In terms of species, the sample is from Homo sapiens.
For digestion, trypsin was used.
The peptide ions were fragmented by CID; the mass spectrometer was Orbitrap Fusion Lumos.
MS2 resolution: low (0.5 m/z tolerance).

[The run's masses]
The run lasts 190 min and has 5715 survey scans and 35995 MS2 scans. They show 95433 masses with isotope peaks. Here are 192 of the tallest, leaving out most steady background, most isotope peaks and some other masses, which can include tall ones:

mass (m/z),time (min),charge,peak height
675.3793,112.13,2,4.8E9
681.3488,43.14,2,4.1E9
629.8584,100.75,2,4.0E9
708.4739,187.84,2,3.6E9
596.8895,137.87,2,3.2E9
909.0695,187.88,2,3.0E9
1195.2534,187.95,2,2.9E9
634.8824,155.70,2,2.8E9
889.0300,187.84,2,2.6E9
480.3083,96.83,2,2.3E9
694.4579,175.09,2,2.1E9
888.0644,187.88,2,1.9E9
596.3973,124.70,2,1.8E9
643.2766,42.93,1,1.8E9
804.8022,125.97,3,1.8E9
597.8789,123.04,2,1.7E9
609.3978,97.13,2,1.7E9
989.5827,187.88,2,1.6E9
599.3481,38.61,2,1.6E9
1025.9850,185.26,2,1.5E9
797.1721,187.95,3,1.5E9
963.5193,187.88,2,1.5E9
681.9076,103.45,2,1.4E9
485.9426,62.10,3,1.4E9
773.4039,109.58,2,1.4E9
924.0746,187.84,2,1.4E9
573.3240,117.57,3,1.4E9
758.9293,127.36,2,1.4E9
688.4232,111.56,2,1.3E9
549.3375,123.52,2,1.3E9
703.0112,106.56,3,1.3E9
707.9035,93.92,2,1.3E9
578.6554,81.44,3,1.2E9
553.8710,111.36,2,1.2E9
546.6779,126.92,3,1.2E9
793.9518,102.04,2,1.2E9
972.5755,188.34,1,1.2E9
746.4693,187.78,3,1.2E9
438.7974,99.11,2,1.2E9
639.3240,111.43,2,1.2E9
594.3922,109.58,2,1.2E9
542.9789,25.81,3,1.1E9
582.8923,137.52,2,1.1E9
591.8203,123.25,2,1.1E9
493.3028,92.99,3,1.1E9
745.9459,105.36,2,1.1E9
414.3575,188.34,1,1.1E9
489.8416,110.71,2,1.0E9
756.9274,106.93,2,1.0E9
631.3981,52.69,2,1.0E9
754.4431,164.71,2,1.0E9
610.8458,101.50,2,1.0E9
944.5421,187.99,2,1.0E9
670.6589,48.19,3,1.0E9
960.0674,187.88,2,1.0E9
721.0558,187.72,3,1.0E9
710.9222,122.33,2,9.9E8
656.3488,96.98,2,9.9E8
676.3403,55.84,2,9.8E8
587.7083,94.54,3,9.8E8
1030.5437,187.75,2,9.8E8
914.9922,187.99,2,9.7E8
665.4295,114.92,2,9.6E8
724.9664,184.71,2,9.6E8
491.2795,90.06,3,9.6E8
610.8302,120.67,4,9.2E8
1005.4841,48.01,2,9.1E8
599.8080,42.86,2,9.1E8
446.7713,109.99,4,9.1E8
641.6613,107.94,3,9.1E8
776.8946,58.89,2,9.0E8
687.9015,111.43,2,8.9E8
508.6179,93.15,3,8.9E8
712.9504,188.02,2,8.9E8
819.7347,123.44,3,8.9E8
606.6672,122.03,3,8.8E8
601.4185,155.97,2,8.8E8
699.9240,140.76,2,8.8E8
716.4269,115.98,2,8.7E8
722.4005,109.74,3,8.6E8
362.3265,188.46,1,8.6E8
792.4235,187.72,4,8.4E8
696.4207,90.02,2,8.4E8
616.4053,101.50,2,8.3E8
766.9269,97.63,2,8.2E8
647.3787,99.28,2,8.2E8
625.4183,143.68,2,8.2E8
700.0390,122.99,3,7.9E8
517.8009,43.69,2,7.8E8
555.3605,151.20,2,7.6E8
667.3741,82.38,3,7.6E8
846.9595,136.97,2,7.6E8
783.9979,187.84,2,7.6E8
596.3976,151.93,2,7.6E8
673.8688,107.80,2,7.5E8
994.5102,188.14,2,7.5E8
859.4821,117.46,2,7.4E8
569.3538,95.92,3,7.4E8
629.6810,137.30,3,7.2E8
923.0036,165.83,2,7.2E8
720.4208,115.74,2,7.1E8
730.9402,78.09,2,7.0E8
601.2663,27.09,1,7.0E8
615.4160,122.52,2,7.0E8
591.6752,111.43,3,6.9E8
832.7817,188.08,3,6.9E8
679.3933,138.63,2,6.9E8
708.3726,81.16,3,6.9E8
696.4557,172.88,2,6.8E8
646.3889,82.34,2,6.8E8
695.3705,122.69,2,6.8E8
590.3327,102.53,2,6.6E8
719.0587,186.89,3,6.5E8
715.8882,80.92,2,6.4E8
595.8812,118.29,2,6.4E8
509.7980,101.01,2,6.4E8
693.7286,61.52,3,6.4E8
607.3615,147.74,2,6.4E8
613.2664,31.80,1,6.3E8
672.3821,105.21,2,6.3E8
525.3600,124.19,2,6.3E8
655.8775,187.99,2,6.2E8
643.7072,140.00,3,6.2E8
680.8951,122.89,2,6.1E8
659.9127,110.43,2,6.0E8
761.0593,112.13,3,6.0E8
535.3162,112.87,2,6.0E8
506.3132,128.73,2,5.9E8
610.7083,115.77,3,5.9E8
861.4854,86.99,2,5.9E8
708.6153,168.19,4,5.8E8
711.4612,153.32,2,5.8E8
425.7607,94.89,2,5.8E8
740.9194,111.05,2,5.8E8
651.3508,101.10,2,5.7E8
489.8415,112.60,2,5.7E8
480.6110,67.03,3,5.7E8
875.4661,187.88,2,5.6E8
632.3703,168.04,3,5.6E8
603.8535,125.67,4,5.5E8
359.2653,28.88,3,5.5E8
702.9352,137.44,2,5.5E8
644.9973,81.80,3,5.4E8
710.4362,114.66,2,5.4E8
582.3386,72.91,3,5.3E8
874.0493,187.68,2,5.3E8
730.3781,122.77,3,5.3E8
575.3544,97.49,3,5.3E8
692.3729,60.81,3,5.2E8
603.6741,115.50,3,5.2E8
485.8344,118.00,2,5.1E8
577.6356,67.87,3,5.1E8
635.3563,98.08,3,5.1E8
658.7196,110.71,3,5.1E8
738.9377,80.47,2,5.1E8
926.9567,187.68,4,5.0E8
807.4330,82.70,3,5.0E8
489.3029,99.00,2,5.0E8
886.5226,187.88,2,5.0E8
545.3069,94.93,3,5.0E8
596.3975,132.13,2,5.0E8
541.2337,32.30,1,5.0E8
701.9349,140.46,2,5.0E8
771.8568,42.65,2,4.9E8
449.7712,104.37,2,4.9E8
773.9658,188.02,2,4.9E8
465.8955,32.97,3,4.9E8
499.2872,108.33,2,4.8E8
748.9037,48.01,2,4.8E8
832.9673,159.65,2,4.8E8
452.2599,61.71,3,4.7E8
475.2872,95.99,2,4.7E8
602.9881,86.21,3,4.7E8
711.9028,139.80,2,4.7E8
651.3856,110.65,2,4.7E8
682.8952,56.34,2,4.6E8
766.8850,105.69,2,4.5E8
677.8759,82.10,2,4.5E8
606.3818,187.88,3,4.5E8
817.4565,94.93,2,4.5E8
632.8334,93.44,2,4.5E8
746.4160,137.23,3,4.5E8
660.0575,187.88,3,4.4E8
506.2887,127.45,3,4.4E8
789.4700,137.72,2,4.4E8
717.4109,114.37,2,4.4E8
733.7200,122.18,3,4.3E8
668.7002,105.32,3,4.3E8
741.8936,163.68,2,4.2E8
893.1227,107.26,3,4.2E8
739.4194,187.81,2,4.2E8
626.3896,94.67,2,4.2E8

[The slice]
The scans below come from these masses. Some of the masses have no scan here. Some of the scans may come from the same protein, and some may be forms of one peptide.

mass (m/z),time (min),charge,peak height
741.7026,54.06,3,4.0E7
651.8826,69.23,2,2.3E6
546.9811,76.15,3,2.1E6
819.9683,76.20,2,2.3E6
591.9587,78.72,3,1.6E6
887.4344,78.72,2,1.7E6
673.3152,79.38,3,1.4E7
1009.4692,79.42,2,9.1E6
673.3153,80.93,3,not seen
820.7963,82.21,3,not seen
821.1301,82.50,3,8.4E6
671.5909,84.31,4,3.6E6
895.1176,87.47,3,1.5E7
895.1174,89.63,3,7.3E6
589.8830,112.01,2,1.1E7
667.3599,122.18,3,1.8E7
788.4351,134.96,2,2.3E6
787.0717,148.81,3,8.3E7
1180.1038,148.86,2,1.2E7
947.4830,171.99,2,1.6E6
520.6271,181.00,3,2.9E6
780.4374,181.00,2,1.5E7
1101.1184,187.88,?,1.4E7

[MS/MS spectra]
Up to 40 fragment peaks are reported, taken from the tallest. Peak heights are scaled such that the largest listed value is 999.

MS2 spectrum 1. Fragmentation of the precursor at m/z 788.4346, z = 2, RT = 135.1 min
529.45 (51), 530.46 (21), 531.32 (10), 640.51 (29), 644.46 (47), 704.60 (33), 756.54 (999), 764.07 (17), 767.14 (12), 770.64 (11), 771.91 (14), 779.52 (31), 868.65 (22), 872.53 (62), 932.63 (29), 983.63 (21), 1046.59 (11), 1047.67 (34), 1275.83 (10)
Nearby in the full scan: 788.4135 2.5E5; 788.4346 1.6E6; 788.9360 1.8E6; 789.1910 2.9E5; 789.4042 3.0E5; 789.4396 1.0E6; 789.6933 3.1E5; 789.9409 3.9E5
Top candidate: [+229.1629]-ALDDLDM[+15.9949]VAIVR (fairly confident)
Annotated peaks: 529.45 b3, 530.46 b3 isotope, 644.46 b4, 704.60 y6, 779.52 p-H2O++, 872.53 b6, 932.63 y8, 1047.67 y9

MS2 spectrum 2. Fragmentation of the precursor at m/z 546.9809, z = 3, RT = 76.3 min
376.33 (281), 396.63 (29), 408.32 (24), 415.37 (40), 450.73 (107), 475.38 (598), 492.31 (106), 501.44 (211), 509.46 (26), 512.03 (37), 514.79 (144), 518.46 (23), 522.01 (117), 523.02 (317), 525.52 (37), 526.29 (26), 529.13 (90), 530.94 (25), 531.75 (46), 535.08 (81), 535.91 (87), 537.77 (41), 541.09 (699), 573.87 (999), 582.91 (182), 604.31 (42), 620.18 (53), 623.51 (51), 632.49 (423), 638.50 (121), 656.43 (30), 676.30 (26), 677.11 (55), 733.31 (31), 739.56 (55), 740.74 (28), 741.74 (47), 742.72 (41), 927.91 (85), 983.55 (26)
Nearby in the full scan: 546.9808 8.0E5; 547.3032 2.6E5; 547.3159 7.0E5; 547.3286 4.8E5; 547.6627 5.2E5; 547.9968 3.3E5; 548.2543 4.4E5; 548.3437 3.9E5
Top candidate: [+229.1629]-MAATPGAATYVK[+229.1629] (fairly confident)
Annotated peaks: 376.33 y1, 450.73 b8++, 475.38 y2, 492.31 b9-H2O++, 501.44 b9++, 518.46 y8++, 541.09 p-H2O+++, 573.87 b10-H2O++, 582.91 b10++, 623.51 b11-H2O++, 632.49 b11++, 638.50 y3, 739.56 y4, 740.74 y4 isotope, 983.55 b9-H2O

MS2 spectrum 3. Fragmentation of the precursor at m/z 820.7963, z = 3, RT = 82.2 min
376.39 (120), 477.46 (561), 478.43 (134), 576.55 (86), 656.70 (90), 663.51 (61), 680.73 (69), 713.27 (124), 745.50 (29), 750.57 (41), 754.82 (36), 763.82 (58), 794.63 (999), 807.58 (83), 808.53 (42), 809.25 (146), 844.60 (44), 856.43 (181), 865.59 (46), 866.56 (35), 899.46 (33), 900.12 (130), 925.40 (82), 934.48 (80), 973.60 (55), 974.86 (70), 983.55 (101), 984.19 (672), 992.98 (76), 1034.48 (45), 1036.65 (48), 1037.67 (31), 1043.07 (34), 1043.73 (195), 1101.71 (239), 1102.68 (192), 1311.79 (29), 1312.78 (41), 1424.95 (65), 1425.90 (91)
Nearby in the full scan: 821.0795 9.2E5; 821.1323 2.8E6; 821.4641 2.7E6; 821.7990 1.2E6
Top candidate: [+229.1629]-QTASQVEQPIITQGSSVTK[+229.1629] (confident)
Annotated peaks: 376.39 y1, 477.46 y2, 478.43 y2 isotope, 576.55 y3, 656.70 b10++, 663.51 y4, 680.73 y11++, 713.27 b11++, 745.50 b5, 750.57 y5, 763.82 b12++, 807.58 y6, 808.53 y6 isotope, 809.25 y13++, 844.60 b6, 856.43 b14++, 899.46 b15++, 973.60 b7, 983.55 b17-H2O++, 1036.65 y8, 1037.67 y8 isotope, 1101.71 b8, 1102.68 b8 isotope, 1311.79 b10, 1424.95 b11

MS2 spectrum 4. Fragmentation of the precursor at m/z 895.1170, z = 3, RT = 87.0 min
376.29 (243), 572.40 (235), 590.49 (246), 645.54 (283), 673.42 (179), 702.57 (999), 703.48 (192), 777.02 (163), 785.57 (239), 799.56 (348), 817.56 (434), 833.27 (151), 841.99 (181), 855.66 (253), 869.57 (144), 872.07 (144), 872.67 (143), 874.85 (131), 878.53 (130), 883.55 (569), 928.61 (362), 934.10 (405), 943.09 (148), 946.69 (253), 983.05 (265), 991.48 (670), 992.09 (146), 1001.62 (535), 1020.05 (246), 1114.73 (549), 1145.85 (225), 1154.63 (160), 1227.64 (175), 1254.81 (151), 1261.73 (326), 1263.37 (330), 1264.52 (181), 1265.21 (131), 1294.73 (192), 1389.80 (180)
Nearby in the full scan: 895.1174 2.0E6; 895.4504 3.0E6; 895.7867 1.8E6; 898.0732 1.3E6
Top candidate: [+229.1629]-DQVTAQEIFQDNHE[-18.0106]DGPTAK[+229.1629] (doubtful); [+229.1629]-DQVTAQEIFQDNHED[-18.0106]GPTAK[+229.1629] (doubtful); [+229.1629]-DQVTAQEIFQD[-18.0106]NHEDGPTAK[+229.1629] (doubtful)
Localization is not certain.
Annotated peaks, assuming the first: 376.29 y1, 572.40 b3, 590.49 y9++, 645.54 y4, 673.42 b4, 702.57 y5, 703.48 y5 isotope, 785.57 y12++, 799.56 y6-H2O, 817.56 y6, 841.99 y13++, 869.57 b13-H2O++, 872.67 b6, 878.53 b13++, 928.61 y7, 934.10 b14++, 991.48 b15++, 1001.62 b7, 1020.05 b16++, 1114.73 b8, 1145.85 b19-H2O++, 1154.63 b19++, 1261.73 b9, 1294.73 y10, 1389.80 b10

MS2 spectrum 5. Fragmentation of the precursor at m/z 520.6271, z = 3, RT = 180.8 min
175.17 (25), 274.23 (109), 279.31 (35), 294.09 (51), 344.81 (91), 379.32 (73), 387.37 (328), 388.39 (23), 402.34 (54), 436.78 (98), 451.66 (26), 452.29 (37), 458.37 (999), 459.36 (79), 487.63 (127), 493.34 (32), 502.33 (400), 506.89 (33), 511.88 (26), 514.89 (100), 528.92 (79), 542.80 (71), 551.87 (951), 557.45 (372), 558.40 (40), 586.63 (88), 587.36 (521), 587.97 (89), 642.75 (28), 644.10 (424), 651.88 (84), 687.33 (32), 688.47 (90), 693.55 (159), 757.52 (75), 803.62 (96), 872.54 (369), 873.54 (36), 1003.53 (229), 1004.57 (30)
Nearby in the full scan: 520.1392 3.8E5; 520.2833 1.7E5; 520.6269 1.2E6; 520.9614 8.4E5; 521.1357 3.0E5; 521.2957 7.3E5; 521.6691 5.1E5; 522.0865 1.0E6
Top candidate: [+229.1629]-ALDDLDMVAIVR (confident)
Annotated peaks: 175.17 y1, 274.23 y2, 279.31 y5++, 344.81 y6++, 379.32 b5++, 387.37 y3, 388.39 y3 isotope, 402.34 y7++, 436.78 b6++, 458.37 y4, 459.36 y4 isotope, 493.34 b7-H2O++, 502.33 b7++, 514.89 p-H2O+++, 542.80 b8-H2O++, 551.87 b8++, 557.45 y5, 558.40 y5 isotope, 587.36 b9++, 644.10 b10++, 688.47 y6, 693.55 b11++, 757.52 b5, 803.62 y7, 872.54 b6, 873.54 b6 isotope, 1003.53 b7, 1004.57 b7 isotope

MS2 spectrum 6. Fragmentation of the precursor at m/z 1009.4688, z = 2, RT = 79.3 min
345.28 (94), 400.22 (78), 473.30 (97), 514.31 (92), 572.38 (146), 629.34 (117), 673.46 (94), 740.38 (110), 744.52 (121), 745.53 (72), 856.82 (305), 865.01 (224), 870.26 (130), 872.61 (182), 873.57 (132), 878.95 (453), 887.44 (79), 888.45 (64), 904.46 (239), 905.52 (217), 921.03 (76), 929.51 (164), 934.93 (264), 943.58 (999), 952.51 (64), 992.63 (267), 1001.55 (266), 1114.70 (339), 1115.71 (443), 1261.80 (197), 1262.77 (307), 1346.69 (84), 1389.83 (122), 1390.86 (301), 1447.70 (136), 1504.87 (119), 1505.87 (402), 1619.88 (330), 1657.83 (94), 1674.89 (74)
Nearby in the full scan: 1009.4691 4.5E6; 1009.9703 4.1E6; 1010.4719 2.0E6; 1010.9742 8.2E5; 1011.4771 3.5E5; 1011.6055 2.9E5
Top candidate: [+229.1629]-DQVTAQEIFQDNHED (confident)
Annotated peaks: 345.28 b1, 400.22 y3, 473.30 b2, 514.31 y4, 572.38 b3, 629.34 y5, 673.46 b4, 740.38 y6-NH3, 744.52 b5, 745.53 b5 isotope, 872.61 b6, 887.44 y7-NH3, 904.46 y7, 1001.55 b7, 1114.70 b8, 1261.80 b9, 1389.83 b10, 1504.87 b11

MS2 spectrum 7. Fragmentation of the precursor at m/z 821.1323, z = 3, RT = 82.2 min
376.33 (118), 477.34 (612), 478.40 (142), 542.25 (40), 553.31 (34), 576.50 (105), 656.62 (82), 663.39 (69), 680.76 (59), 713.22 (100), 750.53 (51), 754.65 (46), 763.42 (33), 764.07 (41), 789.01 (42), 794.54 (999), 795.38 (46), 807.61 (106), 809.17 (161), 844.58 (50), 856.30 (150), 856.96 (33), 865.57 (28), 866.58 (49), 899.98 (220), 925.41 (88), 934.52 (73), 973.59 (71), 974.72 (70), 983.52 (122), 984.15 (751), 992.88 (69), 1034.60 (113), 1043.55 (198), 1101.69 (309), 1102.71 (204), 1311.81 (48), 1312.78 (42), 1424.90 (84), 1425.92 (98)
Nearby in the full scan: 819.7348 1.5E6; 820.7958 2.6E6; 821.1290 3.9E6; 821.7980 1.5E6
Top candidate: [+229.1629]-QTASQVEQPIITQGSSVTK[+229.1629] isolated at M+1 (fairly confident); [+229.1629]-QTASQVEQ[+0.9840]PIITQGSSVTK[+229.1629] (doubtful)
A deamidated peptide is hard to tell from a heavier isotope of the unmodified one.
Annotated peaks, assuming the first: 376.33 y1, 477.34 y2, 478.40 y2 isotope, 576.50 y3, 656.62 b10++, 663.39 y4, 680.76 y11++, 713.22 b11++, 750.53 y5, 754.65 b12-H2O++, 763.42 b12++, 807.61 y6, 809.17 y13++, 844.58 b6, 856.30 b14++, 899.98 b15++, 973.59 b7, 983.52 b17-H2O++, 1101.69 b8, 1102.71 b8 isotope, 1311.81 b10, 1312.78 b10 isotope, 1424.90 b11

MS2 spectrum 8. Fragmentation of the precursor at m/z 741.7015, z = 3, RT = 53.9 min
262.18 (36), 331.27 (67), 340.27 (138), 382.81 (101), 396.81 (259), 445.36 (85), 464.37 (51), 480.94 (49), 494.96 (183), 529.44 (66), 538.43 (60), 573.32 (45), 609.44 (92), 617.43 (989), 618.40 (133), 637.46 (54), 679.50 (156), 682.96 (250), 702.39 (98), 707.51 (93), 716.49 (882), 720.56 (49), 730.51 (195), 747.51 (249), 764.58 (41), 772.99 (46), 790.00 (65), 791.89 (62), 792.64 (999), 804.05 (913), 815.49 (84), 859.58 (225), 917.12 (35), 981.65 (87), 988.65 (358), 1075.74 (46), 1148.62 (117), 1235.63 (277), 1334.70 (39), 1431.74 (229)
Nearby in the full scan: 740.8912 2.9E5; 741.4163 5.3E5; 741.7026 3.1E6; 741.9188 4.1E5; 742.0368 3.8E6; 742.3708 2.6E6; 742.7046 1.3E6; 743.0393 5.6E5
Top candidate: [+229.1629]-PHSQIPVSC[+57.0215]EELPEESR (confident)
Annotated peaks: 262.18 y2, 340.27 b4++, 396.81 b5++, 445.36 b6++, 464.37 b2, 494.96 y8++ or b7++, 529.44 b8-H2O++, 538.43 b8++, 609.44 b9-H2O++ or y10-H2O++, 617.43 y5, 679.50 b4, 682.96 b10++, 707.51 y12-H2O++, 716.49 y12++, 730.51 y6, 747.51 b11++, 772.99 y13++, 792.64 b5, 804.05 b12++, 859.58 y7, 917.12 b14++, 981.65 b15++, 988.65 y8 or b7, 1075.74 b8, 1148.62 y9, 1235.63 y10, 1334.70 y11, 1431.74 y12

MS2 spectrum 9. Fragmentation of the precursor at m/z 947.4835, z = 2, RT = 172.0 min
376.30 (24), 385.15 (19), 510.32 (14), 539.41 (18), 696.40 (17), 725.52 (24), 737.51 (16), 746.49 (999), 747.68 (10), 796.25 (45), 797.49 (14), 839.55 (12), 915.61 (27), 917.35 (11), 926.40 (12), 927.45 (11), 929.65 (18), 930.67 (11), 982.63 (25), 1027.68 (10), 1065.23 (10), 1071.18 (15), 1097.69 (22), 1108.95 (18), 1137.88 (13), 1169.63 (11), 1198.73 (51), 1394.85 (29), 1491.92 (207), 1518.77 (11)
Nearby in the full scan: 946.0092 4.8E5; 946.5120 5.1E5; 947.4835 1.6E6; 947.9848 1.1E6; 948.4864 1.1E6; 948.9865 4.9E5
Top candidate: SESVPPVTDWAWYK[+229.1629] (confident)
Annotated peaks: 376.30 y1, 539.41 y2, 696.40 b7, 725.52 y3, 746.49 y10++, 796.25 y11++, 982.63 y5, 1097.69 y6, 1169.63 b11, 1198.73 y7, 1394.85 y9, 1491.92 y10, 1518.77 b13

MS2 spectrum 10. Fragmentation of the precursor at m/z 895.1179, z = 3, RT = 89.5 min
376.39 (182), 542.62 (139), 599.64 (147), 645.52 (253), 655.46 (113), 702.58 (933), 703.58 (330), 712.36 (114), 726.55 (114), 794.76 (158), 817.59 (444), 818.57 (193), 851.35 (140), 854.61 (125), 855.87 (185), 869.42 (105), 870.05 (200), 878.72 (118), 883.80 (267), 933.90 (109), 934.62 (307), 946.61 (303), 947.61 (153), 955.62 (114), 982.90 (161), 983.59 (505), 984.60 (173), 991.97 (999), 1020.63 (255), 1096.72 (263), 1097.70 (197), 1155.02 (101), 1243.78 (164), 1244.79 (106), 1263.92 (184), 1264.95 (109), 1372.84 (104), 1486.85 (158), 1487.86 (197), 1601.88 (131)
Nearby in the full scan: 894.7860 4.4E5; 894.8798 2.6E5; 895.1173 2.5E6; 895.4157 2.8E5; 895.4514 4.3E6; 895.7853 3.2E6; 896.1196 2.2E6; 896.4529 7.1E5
Top candidate: [+229.1629]-D[-18.0106]QVTAQEIFQDNHEDGPTAK[+229.1629] (tentative); [+229.1629]-DQVT[-18.0106]AQEIFQDNHEDGPTAK[+229.1629] (doubtful)
Localization is not certain.
Annotated peaks, assuming the first: 376.39 y1, 542.62 y8++, 599.64 y9++, 645.52 y4, 655.46 b4, 702.58 y5, 703.58 y5 isotope, 726.55 b5, 794.76 y12++, 817.59 y6, 818.57 y6 isotope, 851.35 y13++, 854.61 b6, 869.42 b13++, 933.90 b14++, 946.61 y7, 947.61 y7 isotope, 955.62 a7, 983.59 b7, 984.60 b7 isotope, 1096.72 b8, 1097.70 b8 isotope, 1155.02 b19++, 1243.78 b9, 1244.79 b9 isotope, 1486.85 b11

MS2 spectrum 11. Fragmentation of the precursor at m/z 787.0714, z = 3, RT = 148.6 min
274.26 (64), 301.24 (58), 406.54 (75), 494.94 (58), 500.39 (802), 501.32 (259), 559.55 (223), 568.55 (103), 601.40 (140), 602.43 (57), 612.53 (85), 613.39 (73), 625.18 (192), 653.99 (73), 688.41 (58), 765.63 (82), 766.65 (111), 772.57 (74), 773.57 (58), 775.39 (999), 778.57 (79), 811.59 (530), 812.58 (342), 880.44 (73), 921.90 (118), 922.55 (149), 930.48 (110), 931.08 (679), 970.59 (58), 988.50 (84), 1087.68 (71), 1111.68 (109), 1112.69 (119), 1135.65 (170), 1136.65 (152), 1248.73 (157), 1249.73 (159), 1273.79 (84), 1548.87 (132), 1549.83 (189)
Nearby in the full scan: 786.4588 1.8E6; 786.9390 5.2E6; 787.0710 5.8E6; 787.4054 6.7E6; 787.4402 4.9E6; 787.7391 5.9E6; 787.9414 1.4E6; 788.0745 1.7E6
Top candidate: [+229.1629]-ADLQDDTFIGNEPLTPEVR (confident)
Annotated peaks: 274.26 y2, 406.54 y7++, 494.94 b7++, 500.39 y4, 501.32 y4 isotope, 568.55 b8++, 601.40 y5, 602.43 y5 isotope, 625.18 b9++, 772.57 b5, 811.59 y7, 812.58 y7 isotope, 922.55 y8-H2O, 930.48 b15++, 988.50 b7, 1111.68 y10, 1135.65 b8, 1136.65 b8 isotope, 1248.73 b9, 1548.87 b12

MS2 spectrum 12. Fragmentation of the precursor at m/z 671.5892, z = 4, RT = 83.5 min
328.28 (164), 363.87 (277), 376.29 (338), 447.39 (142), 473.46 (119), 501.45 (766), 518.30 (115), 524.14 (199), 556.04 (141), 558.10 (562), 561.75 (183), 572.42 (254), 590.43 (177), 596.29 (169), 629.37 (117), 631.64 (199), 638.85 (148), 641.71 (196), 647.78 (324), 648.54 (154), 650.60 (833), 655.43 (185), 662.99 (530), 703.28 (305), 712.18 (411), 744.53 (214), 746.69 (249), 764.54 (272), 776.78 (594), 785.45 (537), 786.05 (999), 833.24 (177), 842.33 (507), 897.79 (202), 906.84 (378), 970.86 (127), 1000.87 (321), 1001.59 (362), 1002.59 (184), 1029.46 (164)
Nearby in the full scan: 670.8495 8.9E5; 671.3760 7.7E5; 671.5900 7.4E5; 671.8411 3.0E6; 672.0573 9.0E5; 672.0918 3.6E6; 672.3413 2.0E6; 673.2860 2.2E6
Top candidate: [+229.1629]-DQVTAQEIFQDNHEDGPT[-18.0106]AK[+229.1629] (tentative); [+229.1629]-DQVTAQEIFQDNHED[-18.0106]GPTAK[+229.1629] (doubtful); [+229.1629]-DQVTAQEIFQD[-18.0106]NHEDGPTAK[+229.1629] (doubtful); [+229.1629]-DQVTAQEIFQDNHE[-18.0106]DGPTAK[+229.1629] (doubtful)
Localization is not certain.
Annotated peaks, assuming the first: 376.29 y1, 447.39 y2, 473.46 b2, 524.14 y12+++, 561.75 y13+++, 572.42 b3, 590.43 y9++, 631.64 b9++, 647.78 y10++ or y15+++, 655.43 b4-H2O, 712.18 y11++, 744.53 b5, 785.45 y12++, 833.24 y13-H2O++, 842.33 y13++, 906.84 y14++, 970.86 y15++, 1000.87 b15++, 1001.59 b7, 1002.59 b7 isotope, 1029.46 b16++

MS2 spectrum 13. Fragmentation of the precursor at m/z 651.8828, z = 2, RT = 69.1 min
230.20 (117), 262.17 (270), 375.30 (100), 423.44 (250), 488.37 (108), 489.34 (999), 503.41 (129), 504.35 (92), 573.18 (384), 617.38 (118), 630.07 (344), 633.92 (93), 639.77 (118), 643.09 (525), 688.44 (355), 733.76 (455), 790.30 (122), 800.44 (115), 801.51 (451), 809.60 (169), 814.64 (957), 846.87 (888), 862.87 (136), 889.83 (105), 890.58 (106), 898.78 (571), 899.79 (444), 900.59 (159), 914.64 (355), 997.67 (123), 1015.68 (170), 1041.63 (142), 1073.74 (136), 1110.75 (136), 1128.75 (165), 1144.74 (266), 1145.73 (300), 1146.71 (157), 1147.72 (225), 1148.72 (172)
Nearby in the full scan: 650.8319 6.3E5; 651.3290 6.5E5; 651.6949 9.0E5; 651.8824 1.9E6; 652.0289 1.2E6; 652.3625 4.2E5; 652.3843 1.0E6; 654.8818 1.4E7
Top candidate: [+229.1629]-GSDQAIITLR (confident)
Annotated peaks: 489.34 b3, 617.38 b4, 643.09 p-H2O++, 688.44 b5, 801.51 b6, 814.64 y7, 914.64 b7, 997.67 b8-H2O, 1015.68 b8, 1110.75 b9-H2O, 1128.75 b9

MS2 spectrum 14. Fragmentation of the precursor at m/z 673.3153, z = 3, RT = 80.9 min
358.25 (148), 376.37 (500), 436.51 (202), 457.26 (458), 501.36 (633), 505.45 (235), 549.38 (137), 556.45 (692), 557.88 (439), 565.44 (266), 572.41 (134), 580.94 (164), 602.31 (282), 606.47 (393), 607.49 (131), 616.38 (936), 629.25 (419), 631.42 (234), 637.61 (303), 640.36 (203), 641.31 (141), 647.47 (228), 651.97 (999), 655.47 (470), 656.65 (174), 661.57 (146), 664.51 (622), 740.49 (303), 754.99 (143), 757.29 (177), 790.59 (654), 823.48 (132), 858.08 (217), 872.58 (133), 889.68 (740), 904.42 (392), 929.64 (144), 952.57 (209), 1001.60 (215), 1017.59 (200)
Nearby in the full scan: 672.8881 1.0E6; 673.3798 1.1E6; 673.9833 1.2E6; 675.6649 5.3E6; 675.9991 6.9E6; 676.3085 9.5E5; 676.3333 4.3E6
Same neutral mass as scan 6, in a different charge state, but 2 min later. The peaks in common include scan 6's b3, b6, b7, y5 and y7.
Top candidate: [+229.1629]-DQVTAQEIFQDNHED (confident)
Annotated peaks: 501.36 b7++, 557.88 b8++, 572.41 b3, 629.25 y5, 631.42 b9++, 637.61 y10++, 655.47 b4-H2O, 656.65 b4-H2O isotope, 757.29 y6, 872.58 b6, 904.42 y7, 1001.60 b7, 1017.59 y8

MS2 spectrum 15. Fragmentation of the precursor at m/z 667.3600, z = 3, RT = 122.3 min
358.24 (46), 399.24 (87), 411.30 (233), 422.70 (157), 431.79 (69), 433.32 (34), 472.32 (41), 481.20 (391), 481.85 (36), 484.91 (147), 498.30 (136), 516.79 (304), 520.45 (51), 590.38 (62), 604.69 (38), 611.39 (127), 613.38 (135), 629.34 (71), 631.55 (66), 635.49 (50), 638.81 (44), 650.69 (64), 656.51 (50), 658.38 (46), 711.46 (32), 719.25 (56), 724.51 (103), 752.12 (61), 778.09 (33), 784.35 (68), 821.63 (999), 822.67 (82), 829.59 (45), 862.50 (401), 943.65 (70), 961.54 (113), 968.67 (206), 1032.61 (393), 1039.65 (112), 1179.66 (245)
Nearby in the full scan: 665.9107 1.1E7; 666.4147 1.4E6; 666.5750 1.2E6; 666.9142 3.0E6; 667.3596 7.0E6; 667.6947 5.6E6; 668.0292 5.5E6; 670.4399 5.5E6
Top candidate: [+229.1629]-TDEGTEVAFPLLVSHR (confident)
Annotated peaks: 399.24 y3, 411.30 y7++, 484.91 y8++, 498.30 y4, 516.79 b8++, 520.45 y9++, 590.38 b9++, 611.39 y5, 638.81 b10++, 724.51 y6, 752.12 b12++, 778.09 y14++, 821.63 y7, 822.67 y7 isotope, 862.50 b6, 961.54 b7, 968.67 y8, 1032.61 b8, 1039.65 y9, 1179.66 b9

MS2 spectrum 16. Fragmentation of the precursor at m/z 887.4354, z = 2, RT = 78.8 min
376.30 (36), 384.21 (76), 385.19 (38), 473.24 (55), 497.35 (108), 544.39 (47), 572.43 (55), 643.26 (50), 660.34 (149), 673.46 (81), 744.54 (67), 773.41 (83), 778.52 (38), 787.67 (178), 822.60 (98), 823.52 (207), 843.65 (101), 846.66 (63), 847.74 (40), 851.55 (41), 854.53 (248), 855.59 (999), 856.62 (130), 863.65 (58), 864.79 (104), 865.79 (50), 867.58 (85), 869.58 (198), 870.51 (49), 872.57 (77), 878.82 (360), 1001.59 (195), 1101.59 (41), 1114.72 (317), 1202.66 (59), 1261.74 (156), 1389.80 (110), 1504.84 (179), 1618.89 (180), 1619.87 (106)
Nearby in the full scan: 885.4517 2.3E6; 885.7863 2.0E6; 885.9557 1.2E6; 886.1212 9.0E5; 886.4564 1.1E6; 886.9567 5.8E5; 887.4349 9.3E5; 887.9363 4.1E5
Against scan 6, this peptide measures about 244.07 Da lighter. Shared peaks include scan 6's b4, b5, b6, b7, b8, b9, b10 and b11. Moved by the same mass: scan 6's y5 to 385.19 (y3 here), y7 to 660.34 (y5 here).
Top candidate: [+229.1629]-DQVTAQEIFQDNH (confident)
Annotated peaks: 385.19 y3, 473.24 b2, 544.39 a3, 572.43 b3, 643.26 y5-NH3, 660.34 y5, 673.46 b4, 744.54 b5, 773.41 y6, 854.53 b6-H2O, 855.59 b6-NH3, 856.62 b6-NH3 isotope, 872.57 b6, 878.82 p-H2O++, 1001.59 b7, 1101.59 y9, 1114.72 b8, 1202.66 y10, 1261.74 b9, 1389.80 b10, 1504.84 b11, 1618.89 b12, 1619.87 b12 isotope

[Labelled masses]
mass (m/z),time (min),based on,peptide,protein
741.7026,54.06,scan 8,[+229.1629]-PHSQIPVSC[+57.0215]EELPEESR,ITGAL
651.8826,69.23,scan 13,[+229.1629]-GSDQAIITLR,BSG
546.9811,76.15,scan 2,[+229.1629]-MAATPGAATYVK[+229.1629],EMSY
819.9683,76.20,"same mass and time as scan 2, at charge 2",[+229.1629]-MAATPGAATYVK[+229.1629],EMSY
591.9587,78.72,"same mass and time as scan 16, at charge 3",[+229.1629]-DQVTAQEIFQDNH,XRCC5
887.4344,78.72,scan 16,[+229.1629]-DQVTAQEIFQDNH,XRCC5
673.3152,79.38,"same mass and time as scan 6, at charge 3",[+229.1629]-DQVTAQEIFQDNHED,XRCC5
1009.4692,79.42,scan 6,[+229.1629]-DQVTAQEIFQDNHED,XRCC5
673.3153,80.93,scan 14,[+229.1629]-DQVTAQEIFQDNHED,XRCC5
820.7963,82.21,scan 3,[+229.1629]-QTASQVEQPIITQGSSVTK[+229.1629],EMSY
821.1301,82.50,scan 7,[+229.1629]-QTASQVEQPIITQGSSVTK[+229.1629] isolated at M+1,EMSY
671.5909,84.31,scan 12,[+229.1629]-DQVTAQEIFQDNHEDGPT[-18.0106]AK[+229.1629] (site uncertain),XRCC5
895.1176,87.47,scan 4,[+229.1629]-DQVTAQEIFQDNHE[-18.0106]DGPTAK[+229.1629] (site uncertain),XRCC5
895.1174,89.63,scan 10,[+229.1629]-D[-18.0106]QVTAQEIFQDNHEDGPTAK[+229.1629] (site uncertain),XRCC5
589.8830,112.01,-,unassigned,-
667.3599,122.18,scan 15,[+229.1629]-TDEGTEVAFPLLVSHR,EMSY
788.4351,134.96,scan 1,[+229.1629]-ALDDLDM[+15.9949]VAIVR,XRCC5
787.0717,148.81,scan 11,[+229.1629]-ADLQDDTFIGNEPLTPEVR,ITGAL
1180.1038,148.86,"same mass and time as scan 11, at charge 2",[+229.1629]-ADLQDDTFIGNEPLTPEVR,ITGAL
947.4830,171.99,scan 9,SESVPPVTDWAWYK[+229.1629],BSG
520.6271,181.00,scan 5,[+229.1629]-ALDDLDMVAIVR,XRCC5
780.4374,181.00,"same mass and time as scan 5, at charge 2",[+229.1629]-ALDDLDMVAIVR,XRCC5
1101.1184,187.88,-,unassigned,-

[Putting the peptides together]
- Scans 1, 4, 5, 6, 10, 12, 14 and 16: 4 peptides of X-ray repair cross-complementing protein 5 (XRCC5, P13010). These scans cover residues 383-394 and 546-565 of its 732 residues.
- Scans 2, 3, 7 and 15: 3 peptides of BRCA2-interacting transcriptional repressor EMSY (EMSY, Q7Z589). These scans cover residues 522-533, 841-856 and 1087-1105 of its 1322 residues.
- Scans 8 and 11: 2 peptides of Integrin alpha-L (ITGAL, P20701). These scans cover residues 382-400 and 837-853 of its 1170 residues.
- Scans 9 and 13: 2 peptides of Basigin (BSG, P35613). These scans cover residues 244-257 and 308-317 of its 385 residues.